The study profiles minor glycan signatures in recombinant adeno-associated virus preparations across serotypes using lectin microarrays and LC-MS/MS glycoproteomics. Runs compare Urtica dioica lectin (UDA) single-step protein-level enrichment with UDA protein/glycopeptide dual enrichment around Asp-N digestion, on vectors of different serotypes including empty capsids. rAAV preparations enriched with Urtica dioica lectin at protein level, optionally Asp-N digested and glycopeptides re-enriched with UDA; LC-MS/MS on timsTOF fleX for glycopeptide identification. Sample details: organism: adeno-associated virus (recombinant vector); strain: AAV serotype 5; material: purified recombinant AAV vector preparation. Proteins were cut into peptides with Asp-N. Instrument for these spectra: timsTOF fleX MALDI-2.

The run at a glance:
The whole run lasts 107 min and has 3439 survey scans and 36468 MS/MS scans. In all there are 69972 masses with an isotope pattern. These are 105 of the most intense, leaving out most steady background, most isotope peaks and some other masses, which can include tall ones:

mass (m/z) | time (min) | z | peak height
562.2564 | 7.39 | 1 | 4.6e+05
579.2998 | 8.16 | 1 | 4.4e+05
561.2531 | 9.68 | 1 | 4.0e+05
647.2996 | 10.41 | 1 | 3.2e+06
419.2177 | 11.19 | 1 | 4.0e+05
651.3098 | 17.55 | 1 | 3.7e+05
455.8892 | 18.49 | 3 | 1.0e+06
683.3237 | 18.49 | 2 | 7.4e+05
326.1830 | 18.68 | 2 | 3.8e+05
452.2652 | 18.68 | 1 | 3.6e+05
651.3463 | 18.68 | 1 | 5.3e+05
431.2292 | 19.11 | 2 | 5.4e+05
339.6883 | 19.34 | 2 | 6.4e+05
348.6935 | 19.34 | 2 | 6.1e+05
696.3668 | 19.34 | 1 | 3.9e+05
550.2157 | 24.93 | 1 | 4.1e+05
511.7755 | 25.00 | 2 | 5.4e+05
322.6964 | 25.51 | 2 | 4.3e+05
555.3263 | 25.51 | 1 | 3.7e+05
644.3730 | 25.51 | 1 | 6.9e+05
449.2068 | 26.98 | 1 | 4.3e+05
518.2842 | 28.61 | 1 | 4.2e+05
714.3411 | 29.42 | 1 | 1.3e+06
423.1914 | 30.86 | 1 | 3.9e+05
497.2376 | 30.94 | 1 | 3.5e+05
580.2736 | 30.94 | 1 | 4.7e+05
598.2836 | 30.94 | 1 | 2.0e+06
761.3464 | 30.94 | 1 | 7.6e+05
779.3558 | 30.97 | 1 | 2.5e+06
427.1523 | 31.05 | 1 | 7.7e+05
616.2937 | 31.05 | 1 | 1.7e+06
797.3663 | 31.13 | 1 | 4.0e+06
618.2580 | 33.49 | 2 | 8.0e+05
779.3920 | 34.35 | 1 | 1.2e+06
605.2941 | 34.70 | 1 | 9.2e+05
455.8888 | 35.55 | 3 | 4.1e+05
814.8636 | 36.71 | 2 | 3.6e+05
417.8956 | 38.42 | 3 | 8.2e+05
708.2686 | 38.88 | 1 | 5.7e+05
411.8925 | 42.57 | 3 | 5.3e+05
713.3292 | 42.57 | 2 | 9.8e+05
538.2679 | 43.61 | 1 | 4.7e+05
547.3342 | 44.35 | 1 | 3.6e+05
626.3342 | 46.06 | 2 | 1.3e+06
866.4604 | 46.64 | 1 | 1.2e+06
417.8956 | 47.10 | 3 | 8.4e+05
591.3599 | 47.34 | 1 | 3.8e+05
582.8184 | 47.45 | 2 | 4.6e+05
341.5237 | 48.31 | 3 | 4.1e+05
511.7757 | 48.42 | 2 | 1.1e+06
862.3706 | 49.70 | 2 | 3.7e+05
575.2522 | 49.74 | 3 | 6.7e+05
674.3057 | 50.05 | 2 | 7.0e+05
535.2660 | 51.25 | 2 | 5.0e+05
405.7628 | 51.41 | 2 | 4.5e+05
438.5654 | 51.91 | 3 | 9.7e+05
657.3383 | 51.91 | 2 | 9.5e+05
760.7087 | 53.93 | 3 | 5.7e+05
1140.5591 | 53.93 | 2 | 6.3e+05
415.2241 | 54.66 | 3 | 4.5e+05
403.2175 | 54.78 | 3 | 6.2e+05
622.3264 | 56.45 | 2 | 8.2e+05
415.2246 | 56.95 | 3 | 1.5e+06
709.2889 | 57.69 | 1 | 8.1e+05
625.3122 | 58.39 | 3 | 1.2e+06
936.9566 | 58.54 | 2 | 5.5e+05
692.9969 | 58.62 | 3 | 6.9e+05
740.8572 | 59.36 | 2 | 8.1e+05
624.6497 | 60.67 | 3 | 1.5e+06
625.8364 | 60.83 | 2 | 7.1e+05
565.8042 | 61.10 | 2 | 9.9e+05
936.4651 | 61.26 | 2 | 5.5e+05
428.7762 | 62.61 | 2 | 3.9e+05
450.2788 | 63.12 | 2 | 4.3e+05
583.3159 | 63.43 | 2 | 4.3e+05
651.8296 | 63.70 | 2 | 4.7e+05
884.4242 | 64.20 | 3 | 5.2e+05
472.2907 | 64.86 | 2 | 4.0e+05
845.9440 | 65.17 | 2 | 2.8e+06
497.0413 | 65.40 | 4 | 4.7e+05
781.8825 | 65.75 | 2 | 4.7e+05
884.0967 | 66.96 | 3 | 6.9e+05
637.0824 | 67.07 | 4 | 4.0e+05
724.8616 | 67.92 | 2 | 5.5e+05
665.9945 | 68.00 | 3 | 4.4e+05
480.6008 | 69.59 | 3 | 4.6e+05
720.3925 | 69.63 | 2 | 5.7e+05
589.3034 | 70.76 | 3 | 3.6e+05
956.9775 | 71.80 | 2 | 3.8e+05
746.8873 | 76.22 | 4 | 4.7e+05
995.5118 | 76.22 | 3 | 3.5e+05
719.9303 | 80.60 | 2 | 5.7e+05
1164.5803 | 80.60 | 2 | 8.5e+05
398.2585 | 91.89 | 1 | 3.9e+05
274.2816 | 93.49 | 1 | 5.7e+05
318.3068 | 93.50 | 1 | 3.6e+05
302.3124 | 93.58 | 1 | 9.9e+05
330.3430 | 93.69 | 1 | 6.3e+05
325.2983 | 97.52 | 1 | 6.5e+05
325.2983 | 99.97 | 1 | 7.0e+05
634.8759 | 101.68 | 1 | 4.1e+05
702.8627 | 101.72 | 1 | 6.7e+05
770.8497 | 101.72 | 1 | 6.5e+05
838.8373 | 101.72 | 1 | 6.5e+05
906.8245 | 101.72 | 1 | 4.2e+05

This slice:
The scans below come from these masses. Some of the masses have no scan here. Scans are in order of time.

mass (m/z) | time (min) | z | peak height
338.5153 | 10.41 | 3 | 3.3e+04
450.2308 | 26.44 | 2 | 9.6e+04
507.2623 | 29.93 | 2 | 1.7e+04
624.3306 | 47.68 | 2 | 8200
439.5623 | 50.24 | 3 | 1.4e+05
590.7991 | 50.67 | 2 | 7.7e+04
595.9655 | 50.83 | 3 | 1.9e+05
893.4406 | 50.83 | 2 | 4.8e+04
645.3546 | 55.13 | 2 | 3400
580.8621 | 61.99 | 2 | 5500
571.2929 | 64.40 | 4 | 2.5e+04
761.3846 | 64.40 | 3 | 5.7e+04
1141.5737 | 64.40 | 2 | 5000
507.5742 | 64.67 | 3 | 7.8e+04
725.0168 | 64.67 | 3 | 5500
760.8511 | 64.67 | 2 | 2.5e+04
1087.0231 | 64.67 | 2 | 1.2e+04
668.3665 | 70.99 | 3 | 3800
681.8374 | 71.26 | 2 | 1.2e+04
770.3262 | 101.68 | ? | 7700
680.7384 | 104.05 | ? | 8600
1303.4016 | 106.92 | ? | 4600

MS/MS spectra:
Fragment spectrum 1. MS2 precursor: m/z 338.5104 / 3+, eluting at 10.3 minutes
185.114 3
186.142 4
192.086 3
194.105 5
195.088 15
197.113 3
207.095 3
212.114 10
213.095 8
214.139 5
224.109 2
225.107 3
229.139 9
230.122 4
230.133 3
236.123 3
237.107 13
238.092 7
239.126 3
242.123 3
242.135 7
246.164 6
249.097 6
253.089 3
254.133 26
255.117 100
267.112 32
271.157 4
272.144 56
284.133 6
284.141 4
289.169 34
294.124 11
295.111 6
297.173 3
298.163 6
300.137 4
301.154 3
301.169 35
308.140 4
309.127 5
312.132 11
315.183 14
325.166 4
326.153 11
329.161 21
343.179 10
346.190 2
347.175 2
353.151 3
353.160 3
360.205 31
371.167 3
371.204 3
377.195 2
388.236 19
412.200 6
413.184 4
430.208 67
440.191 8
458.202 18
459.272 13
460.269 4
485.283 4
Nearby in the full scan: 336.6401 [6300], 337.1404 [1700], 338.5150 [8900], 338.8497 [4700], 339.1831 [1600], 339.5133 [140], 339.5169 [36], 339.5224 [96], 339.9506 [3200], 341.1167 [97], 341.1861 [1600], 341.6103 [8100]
Rank 1: DRGEPVNRA (confidence 95%)
Identified fragments:
y4²⁺ 230.133
a3 301.169
b3-NH3 312.132
b3 329.161
y6²⁺ 343.179
y3 360.205
a4 430.208
b4-H2O 440.191
b4 458.202
y4 459.272

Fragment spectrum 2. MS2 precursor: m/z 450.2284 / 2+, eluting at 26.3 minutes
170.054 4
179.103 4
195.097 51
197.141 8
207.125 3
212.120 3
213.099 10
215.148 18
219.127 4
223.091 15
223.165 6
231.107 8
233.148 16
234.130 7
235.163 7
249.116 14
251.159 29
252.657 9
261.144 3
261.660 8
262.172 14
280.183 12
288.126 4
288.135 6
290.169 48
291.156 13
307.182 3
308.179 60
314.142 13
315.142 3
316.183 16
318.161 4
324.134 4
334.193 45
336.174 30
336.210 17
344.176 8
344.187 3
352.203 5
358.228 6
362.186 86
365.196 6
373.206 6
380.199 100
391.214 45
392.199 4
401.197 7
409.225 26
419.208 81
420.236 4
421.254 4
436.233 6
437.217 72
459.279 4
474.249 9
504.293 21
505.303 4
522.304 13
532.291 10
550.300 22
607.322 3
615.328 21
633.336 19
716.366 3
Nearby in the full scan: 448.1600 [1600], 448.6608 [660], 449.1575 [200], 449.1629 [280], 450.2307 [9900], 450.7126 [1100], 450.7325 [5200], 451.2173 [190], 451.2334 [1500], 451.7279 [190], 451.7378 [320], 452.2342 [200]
Rank 1: no peptide assigned

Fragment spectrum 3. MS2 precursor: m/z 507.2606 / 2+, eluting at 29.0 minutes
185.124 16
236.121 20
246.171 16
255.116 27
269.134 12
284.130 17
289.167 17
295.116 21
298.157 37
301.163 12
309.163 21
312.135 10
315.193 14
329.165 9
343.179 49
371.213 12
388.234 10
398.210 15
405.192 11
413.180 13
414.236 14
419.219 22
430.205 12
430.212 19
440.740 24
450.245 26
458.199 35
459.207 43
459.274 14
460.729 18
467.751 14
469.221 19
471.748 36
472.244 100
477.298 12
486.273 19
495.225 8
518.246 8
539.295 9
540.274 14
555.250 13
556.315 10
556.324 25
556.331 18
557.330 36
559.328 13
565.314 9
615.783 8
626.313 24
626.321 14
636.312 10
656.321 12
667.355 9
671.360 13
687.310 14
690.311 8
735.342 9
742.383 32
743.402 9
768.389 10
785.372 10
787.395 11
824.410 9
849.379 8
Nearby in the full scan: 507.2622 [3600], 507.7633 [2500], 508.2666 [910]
The same neutral mass as scan 1, in a different charge state, but 19 min later. The peaks in common include that scan's b4, y4 and y6²⁺.
Rank 1: DRGEPVNRA (confidence 99%)
Identified fragments:
a3 301.163
b3-NH3 312.135
y6²⁺ 343.179
a4 430.205
y8-H2O²⁺ 440.740
b4 458.199
y4 459.274
y5-NH3 539.295
b5 555.250
y5 556.324
b6-H2O 636.312
y6-H2O 667.355
y7 742.383

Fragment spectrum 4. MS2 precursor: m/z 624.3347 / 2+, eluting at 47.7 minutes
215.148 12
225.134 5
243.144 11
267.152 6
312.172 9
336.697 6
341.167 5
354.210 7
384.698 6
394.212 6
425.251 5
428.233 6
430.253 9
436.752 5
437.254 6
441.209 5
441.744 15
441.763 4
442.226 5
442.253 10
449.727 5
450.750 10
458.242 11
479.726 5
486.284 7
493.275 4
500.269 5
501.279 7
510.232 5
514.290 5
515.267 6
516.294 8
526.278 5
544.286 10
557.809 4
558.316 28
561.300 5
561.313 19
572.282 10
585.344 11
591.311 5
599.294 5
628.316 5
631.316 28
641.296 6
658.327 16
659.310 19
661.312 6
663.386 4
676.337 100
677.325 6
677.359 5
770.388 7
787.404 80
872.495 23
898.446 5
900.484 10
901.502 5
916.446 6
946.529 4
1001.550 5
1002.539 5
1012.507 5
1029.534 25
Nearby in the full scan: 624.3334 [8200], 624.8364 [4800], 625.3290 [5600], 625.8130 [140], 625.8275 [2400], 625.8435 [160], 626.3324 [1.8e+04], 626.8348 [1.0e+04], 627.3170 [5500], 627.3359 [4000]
Rank 1: DSVRNSKIEIS (confidence 99%)
Identified fragments:
b7²⁺ 394.212
b4-NH3 441.209
b8-H2O²⁺ 441.744
b8²⁺ 450.750
b4 458.242
y9-H2O²⁺ 514.290
b9²⁺ 515.267
a5 544.286
y10-H2O²⁺ 557.809
y10-NH3²⁺ 558.316
b5 572.282
a6 631.316
b6-H2O 641.296
b6 659.310
b7-NH3 770.388
b7 787.404
a8 872.495
b8 900.484
y8 946.529
b9-NH3 1012.507
b9 1029.534

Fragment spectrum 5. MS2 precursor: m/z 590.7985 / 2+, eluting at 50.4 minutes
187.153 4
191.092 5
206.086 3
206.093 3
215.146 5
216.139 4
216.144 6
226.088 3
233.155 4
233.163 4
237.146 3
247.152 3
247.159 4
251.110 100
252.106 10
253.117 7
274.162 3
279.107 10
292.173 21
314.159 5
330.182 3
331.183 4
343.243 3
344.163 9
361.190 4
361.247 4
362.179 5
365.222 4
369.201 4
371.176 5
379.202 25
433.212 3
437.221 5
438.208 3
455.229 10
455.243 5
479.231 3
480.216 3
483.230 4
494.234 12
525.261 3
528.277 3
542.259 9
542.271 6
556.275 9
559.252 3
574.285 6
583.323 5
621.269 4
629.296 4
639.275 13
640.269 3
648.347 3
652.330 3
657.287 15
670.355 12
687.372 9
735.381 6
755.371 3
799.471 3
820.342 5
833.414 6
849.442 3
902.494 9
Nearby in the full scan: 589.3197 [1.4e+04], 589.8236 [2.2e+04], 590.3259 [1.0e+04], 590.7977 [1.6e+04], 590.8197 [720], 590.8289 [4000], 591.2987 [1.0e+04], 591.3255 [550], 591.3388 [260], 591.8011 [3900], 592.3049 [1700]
Rank 1: DYSKYYKTI (confidence 98%)
Identified fragments:
y3 361.247
b4 494.234
b8²⁺ 525.261
a5 629.296
b5-H2O 639.275
b5-NH3 640.269
b5 657.287
y5-NH3 670.355
y5 687.372
b6 820.342
y7 902.494

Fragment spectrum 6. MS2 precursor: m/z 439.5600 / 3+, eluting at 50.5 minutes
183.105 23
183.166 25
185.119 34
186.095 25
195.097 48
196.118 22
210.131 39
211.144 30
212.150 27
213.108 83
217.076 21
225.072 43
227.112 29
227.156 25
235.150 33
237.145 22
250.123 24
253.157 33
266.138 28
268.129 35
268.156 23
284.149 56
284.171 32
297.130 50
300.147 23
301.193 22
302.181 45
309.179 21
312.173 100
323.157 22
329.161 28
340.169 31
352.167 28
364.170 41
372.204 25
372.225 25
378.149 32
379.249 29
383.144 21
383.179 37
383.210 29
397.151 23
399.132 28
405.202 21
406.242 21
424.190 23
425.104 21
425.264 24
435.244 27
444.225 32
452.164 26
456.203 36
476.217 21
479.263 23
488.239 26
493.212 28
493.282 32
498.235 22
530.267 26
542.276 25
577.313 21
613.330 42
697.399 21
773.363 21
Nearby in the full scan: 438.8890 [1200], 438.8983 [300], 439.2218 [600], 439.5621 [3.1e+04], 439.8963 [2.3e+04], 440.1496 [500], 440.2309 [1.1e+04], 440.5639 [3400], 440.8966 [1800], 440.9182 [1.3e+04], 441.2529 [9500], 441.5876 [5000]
Rank 1: none found

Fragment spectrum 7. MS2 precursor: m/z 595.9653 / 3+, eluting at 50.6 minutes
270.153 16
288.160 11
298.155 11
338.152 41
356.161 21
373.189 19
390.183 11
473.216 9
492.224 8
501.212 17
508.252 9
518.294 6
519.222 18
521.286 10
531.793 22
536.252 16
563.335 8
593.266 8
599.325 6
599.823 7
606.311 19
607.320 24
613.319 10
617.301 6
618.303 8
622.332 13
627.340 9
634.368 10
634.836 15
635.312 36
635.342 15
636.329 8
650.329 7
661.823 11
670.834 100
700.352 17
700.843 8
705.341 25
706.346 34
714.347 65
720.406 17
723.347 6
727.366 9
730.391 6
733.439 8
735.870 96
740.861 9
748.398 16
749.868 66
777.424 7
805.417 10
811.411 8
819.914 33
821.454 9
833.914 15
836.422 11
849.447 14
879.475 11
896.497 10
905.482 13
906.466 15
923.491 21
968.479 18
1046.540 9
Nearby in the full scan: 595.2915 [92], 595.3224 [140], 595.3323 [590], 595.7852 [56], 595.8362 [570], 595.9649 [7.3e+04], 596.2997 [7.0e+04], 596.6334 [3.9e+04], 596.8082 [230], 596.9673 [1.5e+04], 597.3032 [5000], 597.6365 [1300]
Rank 1: ESRYVLTGRYDSAPAT (confidence 99%)
Identified fragments:
y3 288.160
b3-NH3 356.161
b3 373.189
int GRYD 492.224
a4 508.252
b4-NH3 519.222
b9²⁺ 531.793
b4 536.252
a5 607.320
b10²⁺ 613.319
b5-H2O 617.301
b5 635.312
b11-H2O²⁺ 661.823
b11²⁺ 670.834
b12-H2O²⁺ 705.341
b12²⁺ 714.347
a6 720.406
b6-H2O 730.391
b13-H2O²⁺ 740.861
b6 748.398
b13²⁺ 749.868
y15-H2O²⁺ 819.914
a7 821.454
b15²⁺ 833.914
b7 849.447
b8 906.466

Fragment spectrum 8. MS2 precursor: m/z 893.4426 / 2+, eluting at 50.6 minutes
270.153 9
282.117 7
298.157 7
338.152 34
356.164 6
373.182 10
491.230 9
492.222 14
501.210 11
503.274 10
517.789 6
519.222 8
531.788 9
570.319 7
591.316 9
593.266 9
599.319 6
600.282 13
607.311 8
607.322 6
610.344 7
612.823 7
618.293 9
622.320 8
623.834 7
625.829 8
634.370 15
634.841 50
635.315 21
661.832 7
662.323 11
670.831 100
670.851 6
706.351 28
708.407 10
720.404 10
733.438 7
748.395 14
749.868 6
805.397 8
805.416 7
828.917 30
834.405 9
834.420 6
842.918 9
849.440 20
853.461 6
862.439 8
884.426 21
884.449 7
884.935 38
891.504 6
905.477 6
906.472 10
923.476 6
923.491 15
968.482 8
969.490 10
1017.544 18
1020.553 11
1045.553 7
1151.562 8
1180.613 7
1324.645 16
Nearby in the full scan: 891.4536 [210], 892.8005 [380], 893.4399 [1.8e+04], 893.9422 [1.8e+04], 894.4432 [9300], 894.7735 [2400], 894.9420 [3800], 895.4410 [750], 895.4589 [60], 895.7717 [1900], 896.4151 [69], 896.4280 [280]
The same neutral mass as scan 7, at another charge and at about the same time. Recurring here: scan 7's b3, b5, b6, b7, b8, b9²⁺, b11²⁺ and b13²⁺.
Rank 1: ESRYVLTGRYDSAPAT (confidence 98%)
Identified fragments:
b3 373.182
int GRYD 492.222
b4-NH3 519.222
b9²⁺ 531.788
a5 607.322
b5-NH3 618.293
y12²⁺ 625.829
b5 635.315
b11-H2O²⁺ 661.832
b11-NH3²⁺ 662.323
b11²⁺ 670.831
a6 720.404
b6 748.395
b13²⁺ 749.868
y15²⁺ 828.917
b7 849.440
p-H2O²⁺ 884.426
p-NH3²⁺ 884.935
b8 906.472
b9-NH3 1045.553
y11 1151.562

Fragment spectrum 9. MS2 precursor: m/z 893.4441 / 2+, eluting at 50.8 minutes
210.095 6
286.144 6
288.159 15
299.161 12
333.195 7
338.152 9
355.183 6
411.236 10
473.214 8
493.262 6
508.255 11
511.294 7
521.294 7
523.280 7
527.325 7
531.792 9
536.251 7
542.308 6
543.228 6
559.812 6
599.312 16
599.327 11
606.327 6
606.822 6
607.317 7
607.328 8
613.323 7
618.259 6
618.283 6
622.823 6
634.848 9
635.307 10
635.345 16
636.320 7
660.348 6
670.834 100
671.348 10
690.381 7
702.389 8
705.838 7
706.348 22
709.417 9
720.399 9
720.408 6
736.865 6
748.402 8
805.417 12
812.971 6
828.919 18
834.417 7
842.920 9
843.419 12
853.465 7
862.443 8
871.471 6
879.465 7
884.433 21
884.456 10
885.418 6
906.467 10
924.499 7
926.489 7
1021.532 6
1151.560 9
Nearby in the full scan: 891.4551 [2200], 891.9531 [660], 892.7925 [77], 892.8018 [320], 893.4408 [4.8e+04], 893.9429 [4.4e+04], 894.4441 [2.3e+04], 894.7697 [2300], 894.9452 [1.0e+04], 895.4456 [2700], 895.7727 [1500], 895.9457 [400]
Same neutral mass as scan 7, in a different charge state and at about the same time. Recurring here: that scan's b4, b5, b6, b8, b9²⁺, b10²⁺, b11²⁺ and y3.
Rank 1: ESRYVLTGRYDSAPAT (confidence 98%)
Identified fragments:
y3 288.159
a4 508.255
b9-NH3²⁺ 523.280
b9²⁺ 531.792
b4 536.251
a5 607.317
b10²⁺ 613.323
b5-NH3 618.283
b5 635.307
b11²⁺ 670.834
b12-NH3²⁺ 705.838
a6 720.408
b6 748.402
y15²⁺ 828.919
p-H2O²⁺ 884.433
b8 906.467
y11 1151.560

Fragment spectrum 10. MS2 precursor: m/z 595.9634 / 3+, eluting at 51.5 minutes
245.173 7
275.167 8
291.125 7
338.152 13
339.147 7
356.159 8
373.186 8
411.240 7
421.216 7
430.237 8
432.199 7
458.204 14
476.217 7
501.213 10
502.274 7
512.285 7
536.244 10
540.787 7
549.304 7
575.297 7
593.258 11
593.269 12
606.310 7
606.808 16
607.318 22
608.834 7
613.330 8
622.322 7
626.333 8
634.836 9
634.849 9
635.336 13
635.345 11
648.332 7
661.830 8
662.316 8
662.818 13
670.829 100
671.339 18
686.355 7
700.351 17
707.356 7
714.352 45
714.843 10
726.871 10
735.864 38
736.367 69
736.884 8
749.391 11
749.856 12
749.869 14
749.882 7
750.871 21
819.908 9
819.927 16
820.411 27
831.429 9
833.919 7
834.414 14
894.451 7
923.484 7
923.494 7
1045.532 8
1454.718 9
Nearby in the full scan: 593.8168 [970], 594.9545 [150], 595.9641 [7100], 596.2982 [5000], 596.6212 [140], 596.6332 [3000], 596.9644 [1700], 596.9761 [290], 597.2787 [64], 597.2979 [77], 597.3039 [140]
Same neutral mass as scan 8, in a different charge state. Shared peaks include scan 8's b3, b11²⁺ and b13²⁺.
Rank 1: ESRYVLTGRYDSAPAT (confidence 90%)
Identified fragments:
b3-NH3 356.159
b3 373.186
y8-NH3²⁺ 432.199
b4 536.244
b10²⁺ 613.330
b11-H2O²⁺ 661.830
b11-NH3²⁺ 662.316
b11²⁺ 670.829
y13²⁺ 707.356
b12²⁺ 714.352
b13²⁺ 749.869
y15-H2O²⁺ 819.908
y15-NH3²⁺ 820.411
b7-H2O 831.429
b15²⁺ 833.919
b15²⁺ isotope 834.414
b9-NH3 1045.532

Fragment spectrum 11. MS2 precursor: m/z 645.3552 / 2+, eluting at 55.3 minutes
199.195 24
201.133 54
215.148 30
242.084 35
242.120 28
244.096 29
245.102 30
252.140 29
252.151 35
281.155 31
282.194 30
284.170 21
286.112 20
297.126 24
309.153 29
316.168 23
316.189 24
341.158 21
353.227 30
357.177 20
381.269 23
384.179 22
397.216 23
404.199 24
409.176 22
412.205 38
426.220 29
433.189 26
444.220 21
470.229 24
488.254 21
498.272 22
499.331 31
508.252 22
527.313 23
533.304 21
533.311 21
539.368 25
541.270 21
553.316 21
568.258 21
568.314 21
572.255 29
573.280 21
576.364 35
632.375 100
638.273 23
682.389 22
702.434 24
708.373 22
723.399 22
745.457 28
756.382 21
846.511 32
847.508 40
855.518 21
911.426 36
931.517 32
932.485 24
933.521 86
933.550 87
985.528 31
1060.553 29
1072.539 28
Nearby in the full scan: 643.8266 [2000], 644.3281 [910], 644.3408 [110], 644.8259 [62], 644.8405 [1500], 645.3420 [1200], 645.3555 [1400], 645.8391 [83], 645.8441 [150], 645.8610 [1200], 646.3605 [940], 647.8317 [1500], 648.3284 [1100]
Rank 1: DGAISTIVLRGST (confidence 99%)
Identified fragments:
b3 244.096
b4 357.177
y5 533.304
y6 632.375
y7 745.457
y8 846.511
y9 933.550

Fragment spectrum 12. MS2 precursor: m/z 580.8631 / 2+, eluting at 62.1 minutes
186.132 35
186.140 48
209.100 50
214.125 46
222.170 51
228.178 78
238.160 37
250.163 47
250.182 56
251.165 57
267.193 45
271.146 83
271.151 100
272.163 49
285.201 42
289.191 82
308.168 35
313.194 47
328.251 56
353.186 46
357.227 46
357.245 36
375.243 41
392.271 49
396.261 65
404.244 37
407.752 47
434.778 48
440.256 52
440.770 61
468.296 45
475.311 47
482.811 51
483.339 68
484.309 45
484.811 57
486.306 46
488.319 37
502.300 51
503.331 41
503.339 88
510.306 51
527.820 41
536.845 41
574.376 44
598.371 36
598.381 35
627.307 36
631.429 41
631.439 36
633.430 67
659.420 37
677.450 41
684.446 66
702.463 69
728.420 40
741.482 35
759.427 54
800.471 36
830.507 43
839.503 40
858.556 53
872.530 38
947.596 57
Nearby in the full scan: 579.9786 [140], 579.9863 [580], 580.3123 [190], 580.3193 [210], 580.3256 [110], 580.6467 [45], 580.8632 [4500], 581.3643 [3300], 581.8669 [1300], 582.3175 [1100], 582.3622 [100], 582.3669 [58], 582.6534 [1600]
Rank 1: MLTLASKLKR (confidence 60%); alternatively something unlisted (confidence 40%)
Identified fragments:
y2-H2O 285.201
b9-H2O²⁺ 484.811
y5 631.429
y6-H2O 684.446
y6 702.463

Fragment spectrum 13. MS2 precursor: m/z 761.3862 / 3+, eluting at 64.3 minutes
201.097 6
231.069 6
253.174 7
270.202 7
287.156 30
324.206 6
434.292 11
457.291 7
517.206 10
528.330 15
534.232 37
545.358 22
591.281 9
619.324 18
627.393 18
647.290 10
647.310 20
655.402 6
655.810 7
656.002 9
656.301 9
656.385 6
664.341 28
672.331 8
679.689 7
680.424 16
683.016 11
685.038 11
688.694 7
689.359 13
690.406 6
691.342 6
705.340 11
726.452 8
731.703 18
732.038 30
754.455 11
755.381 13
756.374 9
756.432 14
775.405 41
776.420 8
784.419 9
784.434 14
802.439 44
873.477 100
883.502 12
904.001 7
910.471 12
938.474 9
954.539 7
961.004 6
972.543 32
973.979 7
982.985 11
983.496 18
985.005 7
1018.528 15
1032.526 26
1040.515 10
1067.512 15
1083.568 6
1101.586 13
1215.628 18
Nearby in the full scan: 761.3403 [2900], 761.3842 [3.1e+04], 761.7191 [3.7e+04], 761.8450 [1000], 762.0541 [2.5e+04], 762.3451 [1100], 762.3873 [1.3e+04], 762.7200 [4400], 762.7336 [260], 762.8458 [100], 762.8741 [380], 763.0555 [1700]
Rank 1: DDFRLKYENEVALRQSVEA (confidence 99%)
Identified fragments:
b4-NH3 517.206
b4 534.232
int FRLK 545.358
b9²⁺ 591.281
b10-NH3²⁺ 647.290
b5 647.310
b10²⁺ 655.810
y6-NH3 672.331
y6 689.359
b11²⁺ 705.340
p-H2O³⁺ 755.381
b6 775.405
y7-H2O 784.434
y7 802.439
y8 873.477
a7 910.471
b7 938.474
y9-H2O 954.539
y9 972.543
b16-H2O²⁺ 973.979
b16²⁺ 982.985
b16²⁺ isotope 983.496
b17²⁺ 1032.526
b8 1067.512
y10-H2O 1083.568
y10 1101.586
y11 1215.628

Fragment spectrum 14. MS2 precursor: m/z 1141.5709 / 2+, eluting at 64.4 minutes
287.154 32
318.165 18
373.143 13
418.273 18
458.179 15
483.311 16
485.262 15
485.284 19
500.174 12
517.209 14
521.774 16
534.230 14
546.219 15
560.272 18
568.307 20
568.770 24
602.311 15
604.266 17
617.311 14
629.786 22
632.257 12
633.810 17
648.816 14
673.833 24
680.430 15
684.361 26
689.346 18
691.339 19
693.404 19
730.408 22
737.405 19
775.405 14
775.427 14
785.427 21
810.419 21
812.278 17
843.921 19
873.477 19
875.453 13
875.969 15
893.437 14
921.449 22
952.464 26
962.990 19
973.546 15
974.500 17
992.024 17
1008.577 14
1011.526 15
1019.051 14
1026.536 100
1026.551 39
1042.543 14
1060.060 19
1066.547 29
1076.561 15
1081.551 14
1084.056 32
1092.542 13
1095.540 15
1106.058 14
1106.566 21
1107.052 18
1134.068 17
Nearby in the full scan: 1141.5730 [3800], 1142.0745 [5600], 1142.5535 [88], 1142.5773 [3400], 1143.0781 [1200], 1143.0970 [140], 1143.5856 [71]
The same neutral mass as scan 13, at another charge and at about the same time. Recurring here: that scan's b4, b6, y6 and y8.
Rank 1: DDFRLKYENEVALRQSVEA (confidence 90%)
Identified fragments:
y3 318.165
b4-NH3 517.209
b4 534.230
y6 689.346
b6 775.405
y8 873.477
b14²⁺ 875.453
b7-NH3 921.449
y17²⁺ 1026.551
y18²⁺ 1084.056

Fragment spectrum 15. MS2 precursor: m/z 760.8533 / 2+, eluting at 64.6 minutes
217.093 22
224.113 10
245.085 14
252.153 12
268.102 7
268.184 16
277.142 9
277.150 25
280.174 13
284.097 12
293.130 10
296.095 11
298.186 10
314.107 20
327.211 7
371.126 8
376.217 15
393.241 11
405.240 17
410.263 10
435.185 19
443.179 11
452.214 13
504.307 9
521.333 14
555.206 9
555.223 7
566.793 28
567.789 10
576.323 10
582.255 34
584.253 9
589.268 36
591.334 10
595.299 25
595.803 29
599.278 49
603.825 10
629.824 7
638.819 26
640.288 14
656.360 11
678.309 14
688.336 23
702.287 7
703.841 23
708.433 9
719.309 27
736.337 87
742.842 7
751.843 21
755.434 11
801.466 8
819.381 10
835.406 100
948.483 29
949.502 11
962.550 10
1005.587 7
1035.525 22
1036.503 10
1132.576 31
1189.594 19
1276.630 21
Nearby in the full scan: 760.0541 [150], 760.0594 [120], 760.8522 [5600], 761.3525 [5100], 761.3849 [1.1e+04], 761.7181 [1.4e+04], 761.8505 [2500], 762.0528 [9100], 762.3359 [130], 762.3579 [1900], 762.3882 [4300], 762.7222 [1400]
Rank 1: DESGPSIVHRKC[+45.9877]F (confidence 90%)
Identified fragments:
y3 443.179
int VHRK 521.333
b6-H2O 555.206
y9²⁺ 566.793
y4-NH3 582.255
y10²⁺ 595.299
y10²⁺ isotope 595.803
y4 599.278
y11²⁺ 638.819
b12²⁺ 678.309
y5-NH3 719.309
y5 736.337
p-H2O²⁺ 751.843
y6 835.406
y7 948.483
y8 1035.525
y9 1132.576
y10 1189.594
y11 1276.630

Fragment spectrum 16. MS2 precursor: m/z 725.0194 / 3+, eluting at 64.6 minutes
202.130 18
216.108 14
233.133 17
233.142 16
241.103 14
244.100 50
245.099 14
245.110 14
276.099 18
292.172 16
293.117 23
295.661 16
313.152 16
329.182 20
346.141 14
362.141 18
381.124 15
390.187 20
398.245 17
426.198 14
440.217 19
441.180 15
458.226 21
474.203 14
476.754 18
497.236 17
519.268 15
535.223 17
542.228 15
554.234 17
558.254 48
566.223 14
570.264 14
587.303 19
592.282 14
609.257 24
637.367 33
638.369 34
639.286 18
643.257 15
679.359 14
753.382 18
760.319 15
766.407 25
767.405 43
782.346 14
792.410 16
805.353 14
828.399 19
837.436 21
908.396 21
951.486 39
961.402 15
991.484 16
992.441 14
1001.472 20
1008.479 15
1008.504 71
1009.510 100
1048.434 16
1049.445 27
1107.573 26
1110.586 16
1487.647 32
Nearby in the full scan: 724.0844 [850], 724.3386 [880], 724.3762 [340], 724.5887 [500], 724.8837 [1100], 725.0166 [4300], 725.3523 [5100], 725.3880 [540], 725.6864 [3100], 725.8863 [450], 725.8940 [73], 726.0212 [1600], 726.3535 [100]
Rank 1: DGALTGTYESAVGNAESRYVL (confidence 90%)
Identified fragments:
b5-H2O 440.217
b5 458.226
b6-H2O 497.236
y5 637.367
y6 766.407
y7 837.436
b9 908.396
y8 951.486
y9-NH3 991.484
y9 1008.504
y10 1107.573

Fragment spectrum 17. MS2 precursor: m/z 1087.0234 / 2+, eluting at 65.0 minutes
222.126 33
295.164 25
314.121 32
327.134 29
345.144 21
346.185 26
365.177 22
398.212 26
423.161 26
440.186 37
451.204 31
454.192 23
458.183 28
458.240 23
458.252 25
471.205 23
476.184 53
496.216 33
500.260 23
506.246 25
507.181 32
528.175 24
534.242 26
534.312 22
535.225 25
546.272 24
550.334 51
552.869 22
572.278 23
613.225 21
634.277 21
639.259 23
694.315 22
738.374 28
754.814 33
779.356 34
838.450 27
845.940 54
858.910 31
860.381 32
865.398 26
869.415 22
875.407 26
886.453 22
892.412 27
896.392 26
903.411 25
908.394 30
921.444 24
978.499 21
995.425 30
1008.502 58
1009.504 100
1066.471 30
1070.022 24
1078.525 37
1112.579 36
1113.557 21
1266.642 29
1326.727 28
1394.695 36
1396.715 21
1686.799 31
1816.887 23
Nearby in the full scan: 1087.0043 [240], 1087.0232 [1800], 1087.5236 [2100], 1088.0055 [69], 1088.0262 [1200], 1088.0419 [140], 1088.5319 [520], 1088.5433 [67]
Rank 1: DGALTGTYESAVGNAESRYVL (confidence 40%); alternatively something unlisted (confidence 60%)
Identified fragments:
y4 550.334
b8 779.356
b9 908.394
b10 995.425
y9 1008.502
b11 1066.471
p-NH3²⁺ 1078.525
y13 1394.695
y17 1816.887

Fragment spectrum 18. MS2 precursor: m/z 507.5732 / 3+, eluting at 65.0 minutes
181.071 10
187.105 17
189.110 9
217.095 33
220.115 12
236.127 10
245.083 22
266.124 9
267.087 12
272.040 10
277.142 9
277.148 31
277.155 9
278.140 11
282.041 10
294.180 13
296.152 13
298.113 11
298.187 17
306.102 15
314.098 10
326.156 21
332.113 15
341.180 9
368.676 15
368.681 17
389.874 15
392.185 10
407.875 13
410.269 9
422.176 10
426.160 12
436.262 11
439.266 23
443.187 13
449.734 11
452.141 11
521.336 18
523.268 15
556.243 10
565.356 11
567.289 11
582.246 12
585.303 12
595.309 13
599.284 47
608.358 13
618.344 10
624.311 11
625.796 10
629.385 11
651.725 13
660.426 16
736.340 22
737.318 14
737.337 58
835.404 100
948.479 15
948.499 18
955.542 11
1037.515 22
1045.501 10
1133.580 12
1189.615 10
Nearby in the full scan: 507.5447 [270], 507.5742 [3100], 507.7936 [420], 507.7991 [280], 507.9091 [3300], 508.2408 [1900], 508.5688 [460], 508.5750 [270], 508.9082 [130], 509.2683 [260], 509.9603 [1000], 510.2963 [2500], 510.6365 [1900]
The same neutral mass as scan 15, in a different charge state and at about the same time. Recurring here: that scan's y3, y4, y5, y6, y7, y10 and y10²⁺.
Rank 1: DESGPSIVHRKC[+45.9877]F (confidence 90%)
Identified fragments:
b2 245.083
b3-H2O 314.098
b3 332.113
y5²⁺ 368.676
y3-NH3 426.160
y3 443.187
int VHRK 521.336
y4-NH3 582.246
y10²⁺ 595.309
y4 599.284
y5 736.340
y6 835.404
y7 948.499
y10 1189.615

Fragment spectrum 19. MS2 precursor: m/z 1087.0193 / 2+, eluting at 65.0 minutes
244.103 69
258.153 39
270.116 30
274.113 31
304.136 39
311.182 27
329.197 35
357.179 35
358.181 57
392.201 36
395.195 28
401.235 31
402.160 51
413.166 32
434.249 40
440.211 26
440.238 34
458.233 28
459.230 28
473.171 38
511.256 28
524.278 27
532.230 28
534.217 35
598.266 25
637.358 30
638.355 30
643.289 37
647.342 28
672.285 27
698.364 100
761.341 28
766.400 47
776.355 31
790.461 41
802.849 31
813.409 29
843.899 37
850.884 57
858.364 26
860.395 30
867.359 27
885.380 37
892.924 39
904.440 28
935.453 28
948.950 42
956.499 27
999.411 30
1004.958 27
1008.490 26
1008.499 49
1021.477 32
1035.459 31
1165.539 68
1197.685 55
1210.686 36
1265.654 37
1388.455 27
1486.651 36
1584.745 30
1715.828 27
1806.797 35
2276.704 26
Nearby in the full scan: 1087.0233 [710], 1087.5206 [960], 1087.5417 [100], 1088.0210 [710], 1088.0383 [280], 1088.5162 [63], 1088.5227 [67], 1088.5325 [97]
Same neutral mass as scan 16, in a different charge state and at about the same time. The peaks in common include scan 16's b5, y5, y6 and y9.
Rank 1: DGALTGTYESAVGNAESRYVL (confidence 90%)
Identified fragments:
b4 357.179
b5-H2O 440.211
b5 458.233
y5 637.358
b8-H2O 761.341
y6 766.400
y9 1008.499
b20²⁺ 1021.477
b12 1165.539
y12 1265.654
y16 1715.828

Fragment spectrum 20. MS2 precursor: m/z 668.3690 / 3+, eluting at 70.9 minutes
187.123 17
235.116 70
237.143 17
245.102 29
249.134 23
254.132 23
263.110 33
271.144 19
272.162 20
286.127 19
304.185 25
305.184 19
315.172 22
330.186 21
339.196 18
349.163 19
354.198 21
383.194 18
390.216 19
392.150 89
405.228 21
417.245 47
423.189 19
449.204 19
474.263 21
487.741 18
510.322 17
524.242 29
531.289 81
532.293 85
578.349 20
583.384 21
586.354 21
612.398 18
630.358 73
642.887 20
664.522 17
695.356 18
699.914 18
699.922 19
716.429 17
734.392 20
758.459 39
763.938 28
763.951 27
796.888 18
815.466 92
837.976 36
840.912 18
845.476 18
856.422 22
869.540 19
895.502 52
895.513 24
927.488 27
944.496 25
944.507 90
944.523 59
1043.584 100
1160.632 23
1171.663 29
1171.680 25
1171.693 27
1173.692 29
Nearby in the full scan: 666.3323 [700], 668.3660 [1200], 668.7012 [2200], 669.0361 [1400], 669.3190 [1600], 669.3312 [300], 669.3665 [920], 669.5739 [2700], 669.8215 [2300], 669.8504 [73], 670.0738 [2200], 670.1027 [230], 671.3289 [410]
Rank 1: DVDFELIKVEGKVGGRLE (confidence 99%)
Identified fragments:
y3 417.245
y4 474.263
y5 531.289
y6 630.358
y12²⁺ 642.887
y7 758.459
y14²⁺ 763.951
y8 815.466
y9-NH3 927.488
y9 944.523
y10 1043.584
y11 1171.680

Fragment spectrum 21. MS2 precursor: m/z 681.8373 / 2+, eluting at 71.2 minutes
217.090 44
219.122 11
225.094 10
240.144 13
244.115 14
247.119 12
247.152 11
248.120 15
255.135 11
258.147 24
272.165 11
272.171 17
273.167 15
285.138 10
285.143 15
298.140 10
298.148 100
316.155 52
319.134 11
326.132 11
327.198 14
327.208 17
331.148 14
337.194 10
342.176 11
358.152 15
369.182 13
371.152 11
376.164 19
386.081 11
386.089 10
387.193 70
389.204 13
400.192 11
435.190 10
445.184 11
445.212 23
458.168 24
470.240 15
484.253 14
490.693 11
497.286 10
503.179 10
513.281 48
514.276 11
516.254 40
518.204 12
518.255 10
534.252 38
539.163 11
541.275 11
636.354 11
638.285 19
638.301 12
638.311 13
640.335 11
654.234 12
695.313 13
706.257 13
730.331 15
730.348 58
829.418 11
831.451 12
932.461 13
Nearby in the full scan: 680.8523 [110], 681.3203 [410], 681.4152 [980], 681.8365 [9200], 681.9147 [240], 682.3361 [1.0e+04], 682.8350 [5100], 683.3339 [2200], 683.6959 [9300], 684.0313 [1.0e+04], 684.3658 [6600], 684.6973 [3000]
Rank 1: DTVAFVPISGWNG (confidence 90%)
Identified fragments:
int ISG 258.147
b3-H2O 298.140
b3 316.155
y3-H2O 358.152
b4-H2O 369.182
y3 376.164
b4 387.193
int SGWN 445.184
y5-NH3 503.179
b5-H2O 516.254
b5 534.252
int PISGW 541.275
y7 730.348
y8 829.418

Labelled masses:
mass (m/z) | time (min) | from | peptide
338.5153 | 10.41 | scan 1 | DRGEPVNRA
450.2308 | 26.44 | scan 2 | not assigned
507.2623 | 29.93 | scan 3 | DRGEPVNRA
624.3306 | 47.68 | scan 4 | DSVRNSKIEIS
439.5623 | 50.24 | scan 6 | not assigned
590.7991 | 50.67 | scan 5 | DYSKYYKTI
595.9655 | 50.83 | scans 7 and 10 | ESRYVLTGRYDSAPAT
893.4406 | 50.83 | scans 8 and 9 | ESRYVLTGRYDSAPAT
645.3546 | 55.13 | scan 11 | DGAISTIVLRGST
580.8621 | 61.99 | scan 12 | MLTLASKLKR (uncertain)
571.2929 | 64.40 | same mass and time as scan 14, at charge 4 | DDFRLKYENEVALRQSVEA
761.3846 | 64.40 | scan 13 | DDFRLKYENEVALRQSVEA
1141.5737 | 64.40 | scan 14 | DDFRLKYENEVALRQSVEA
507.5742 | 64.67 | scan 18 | DESGPSIVHRKC[+45.9877]F
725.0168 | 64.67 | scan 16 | DGALTGTYESAVGNAESRYVL
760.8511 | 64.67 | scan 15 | DESGPSIVHRKC[+45.9877]F
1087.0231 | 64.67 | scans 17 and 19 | DGALTGTYESAVGNAESRYVL
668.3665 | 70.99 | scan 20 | DVDFELIKVEGKVGGRLE
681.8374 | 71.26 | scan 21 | DTVAFVPISGWNG
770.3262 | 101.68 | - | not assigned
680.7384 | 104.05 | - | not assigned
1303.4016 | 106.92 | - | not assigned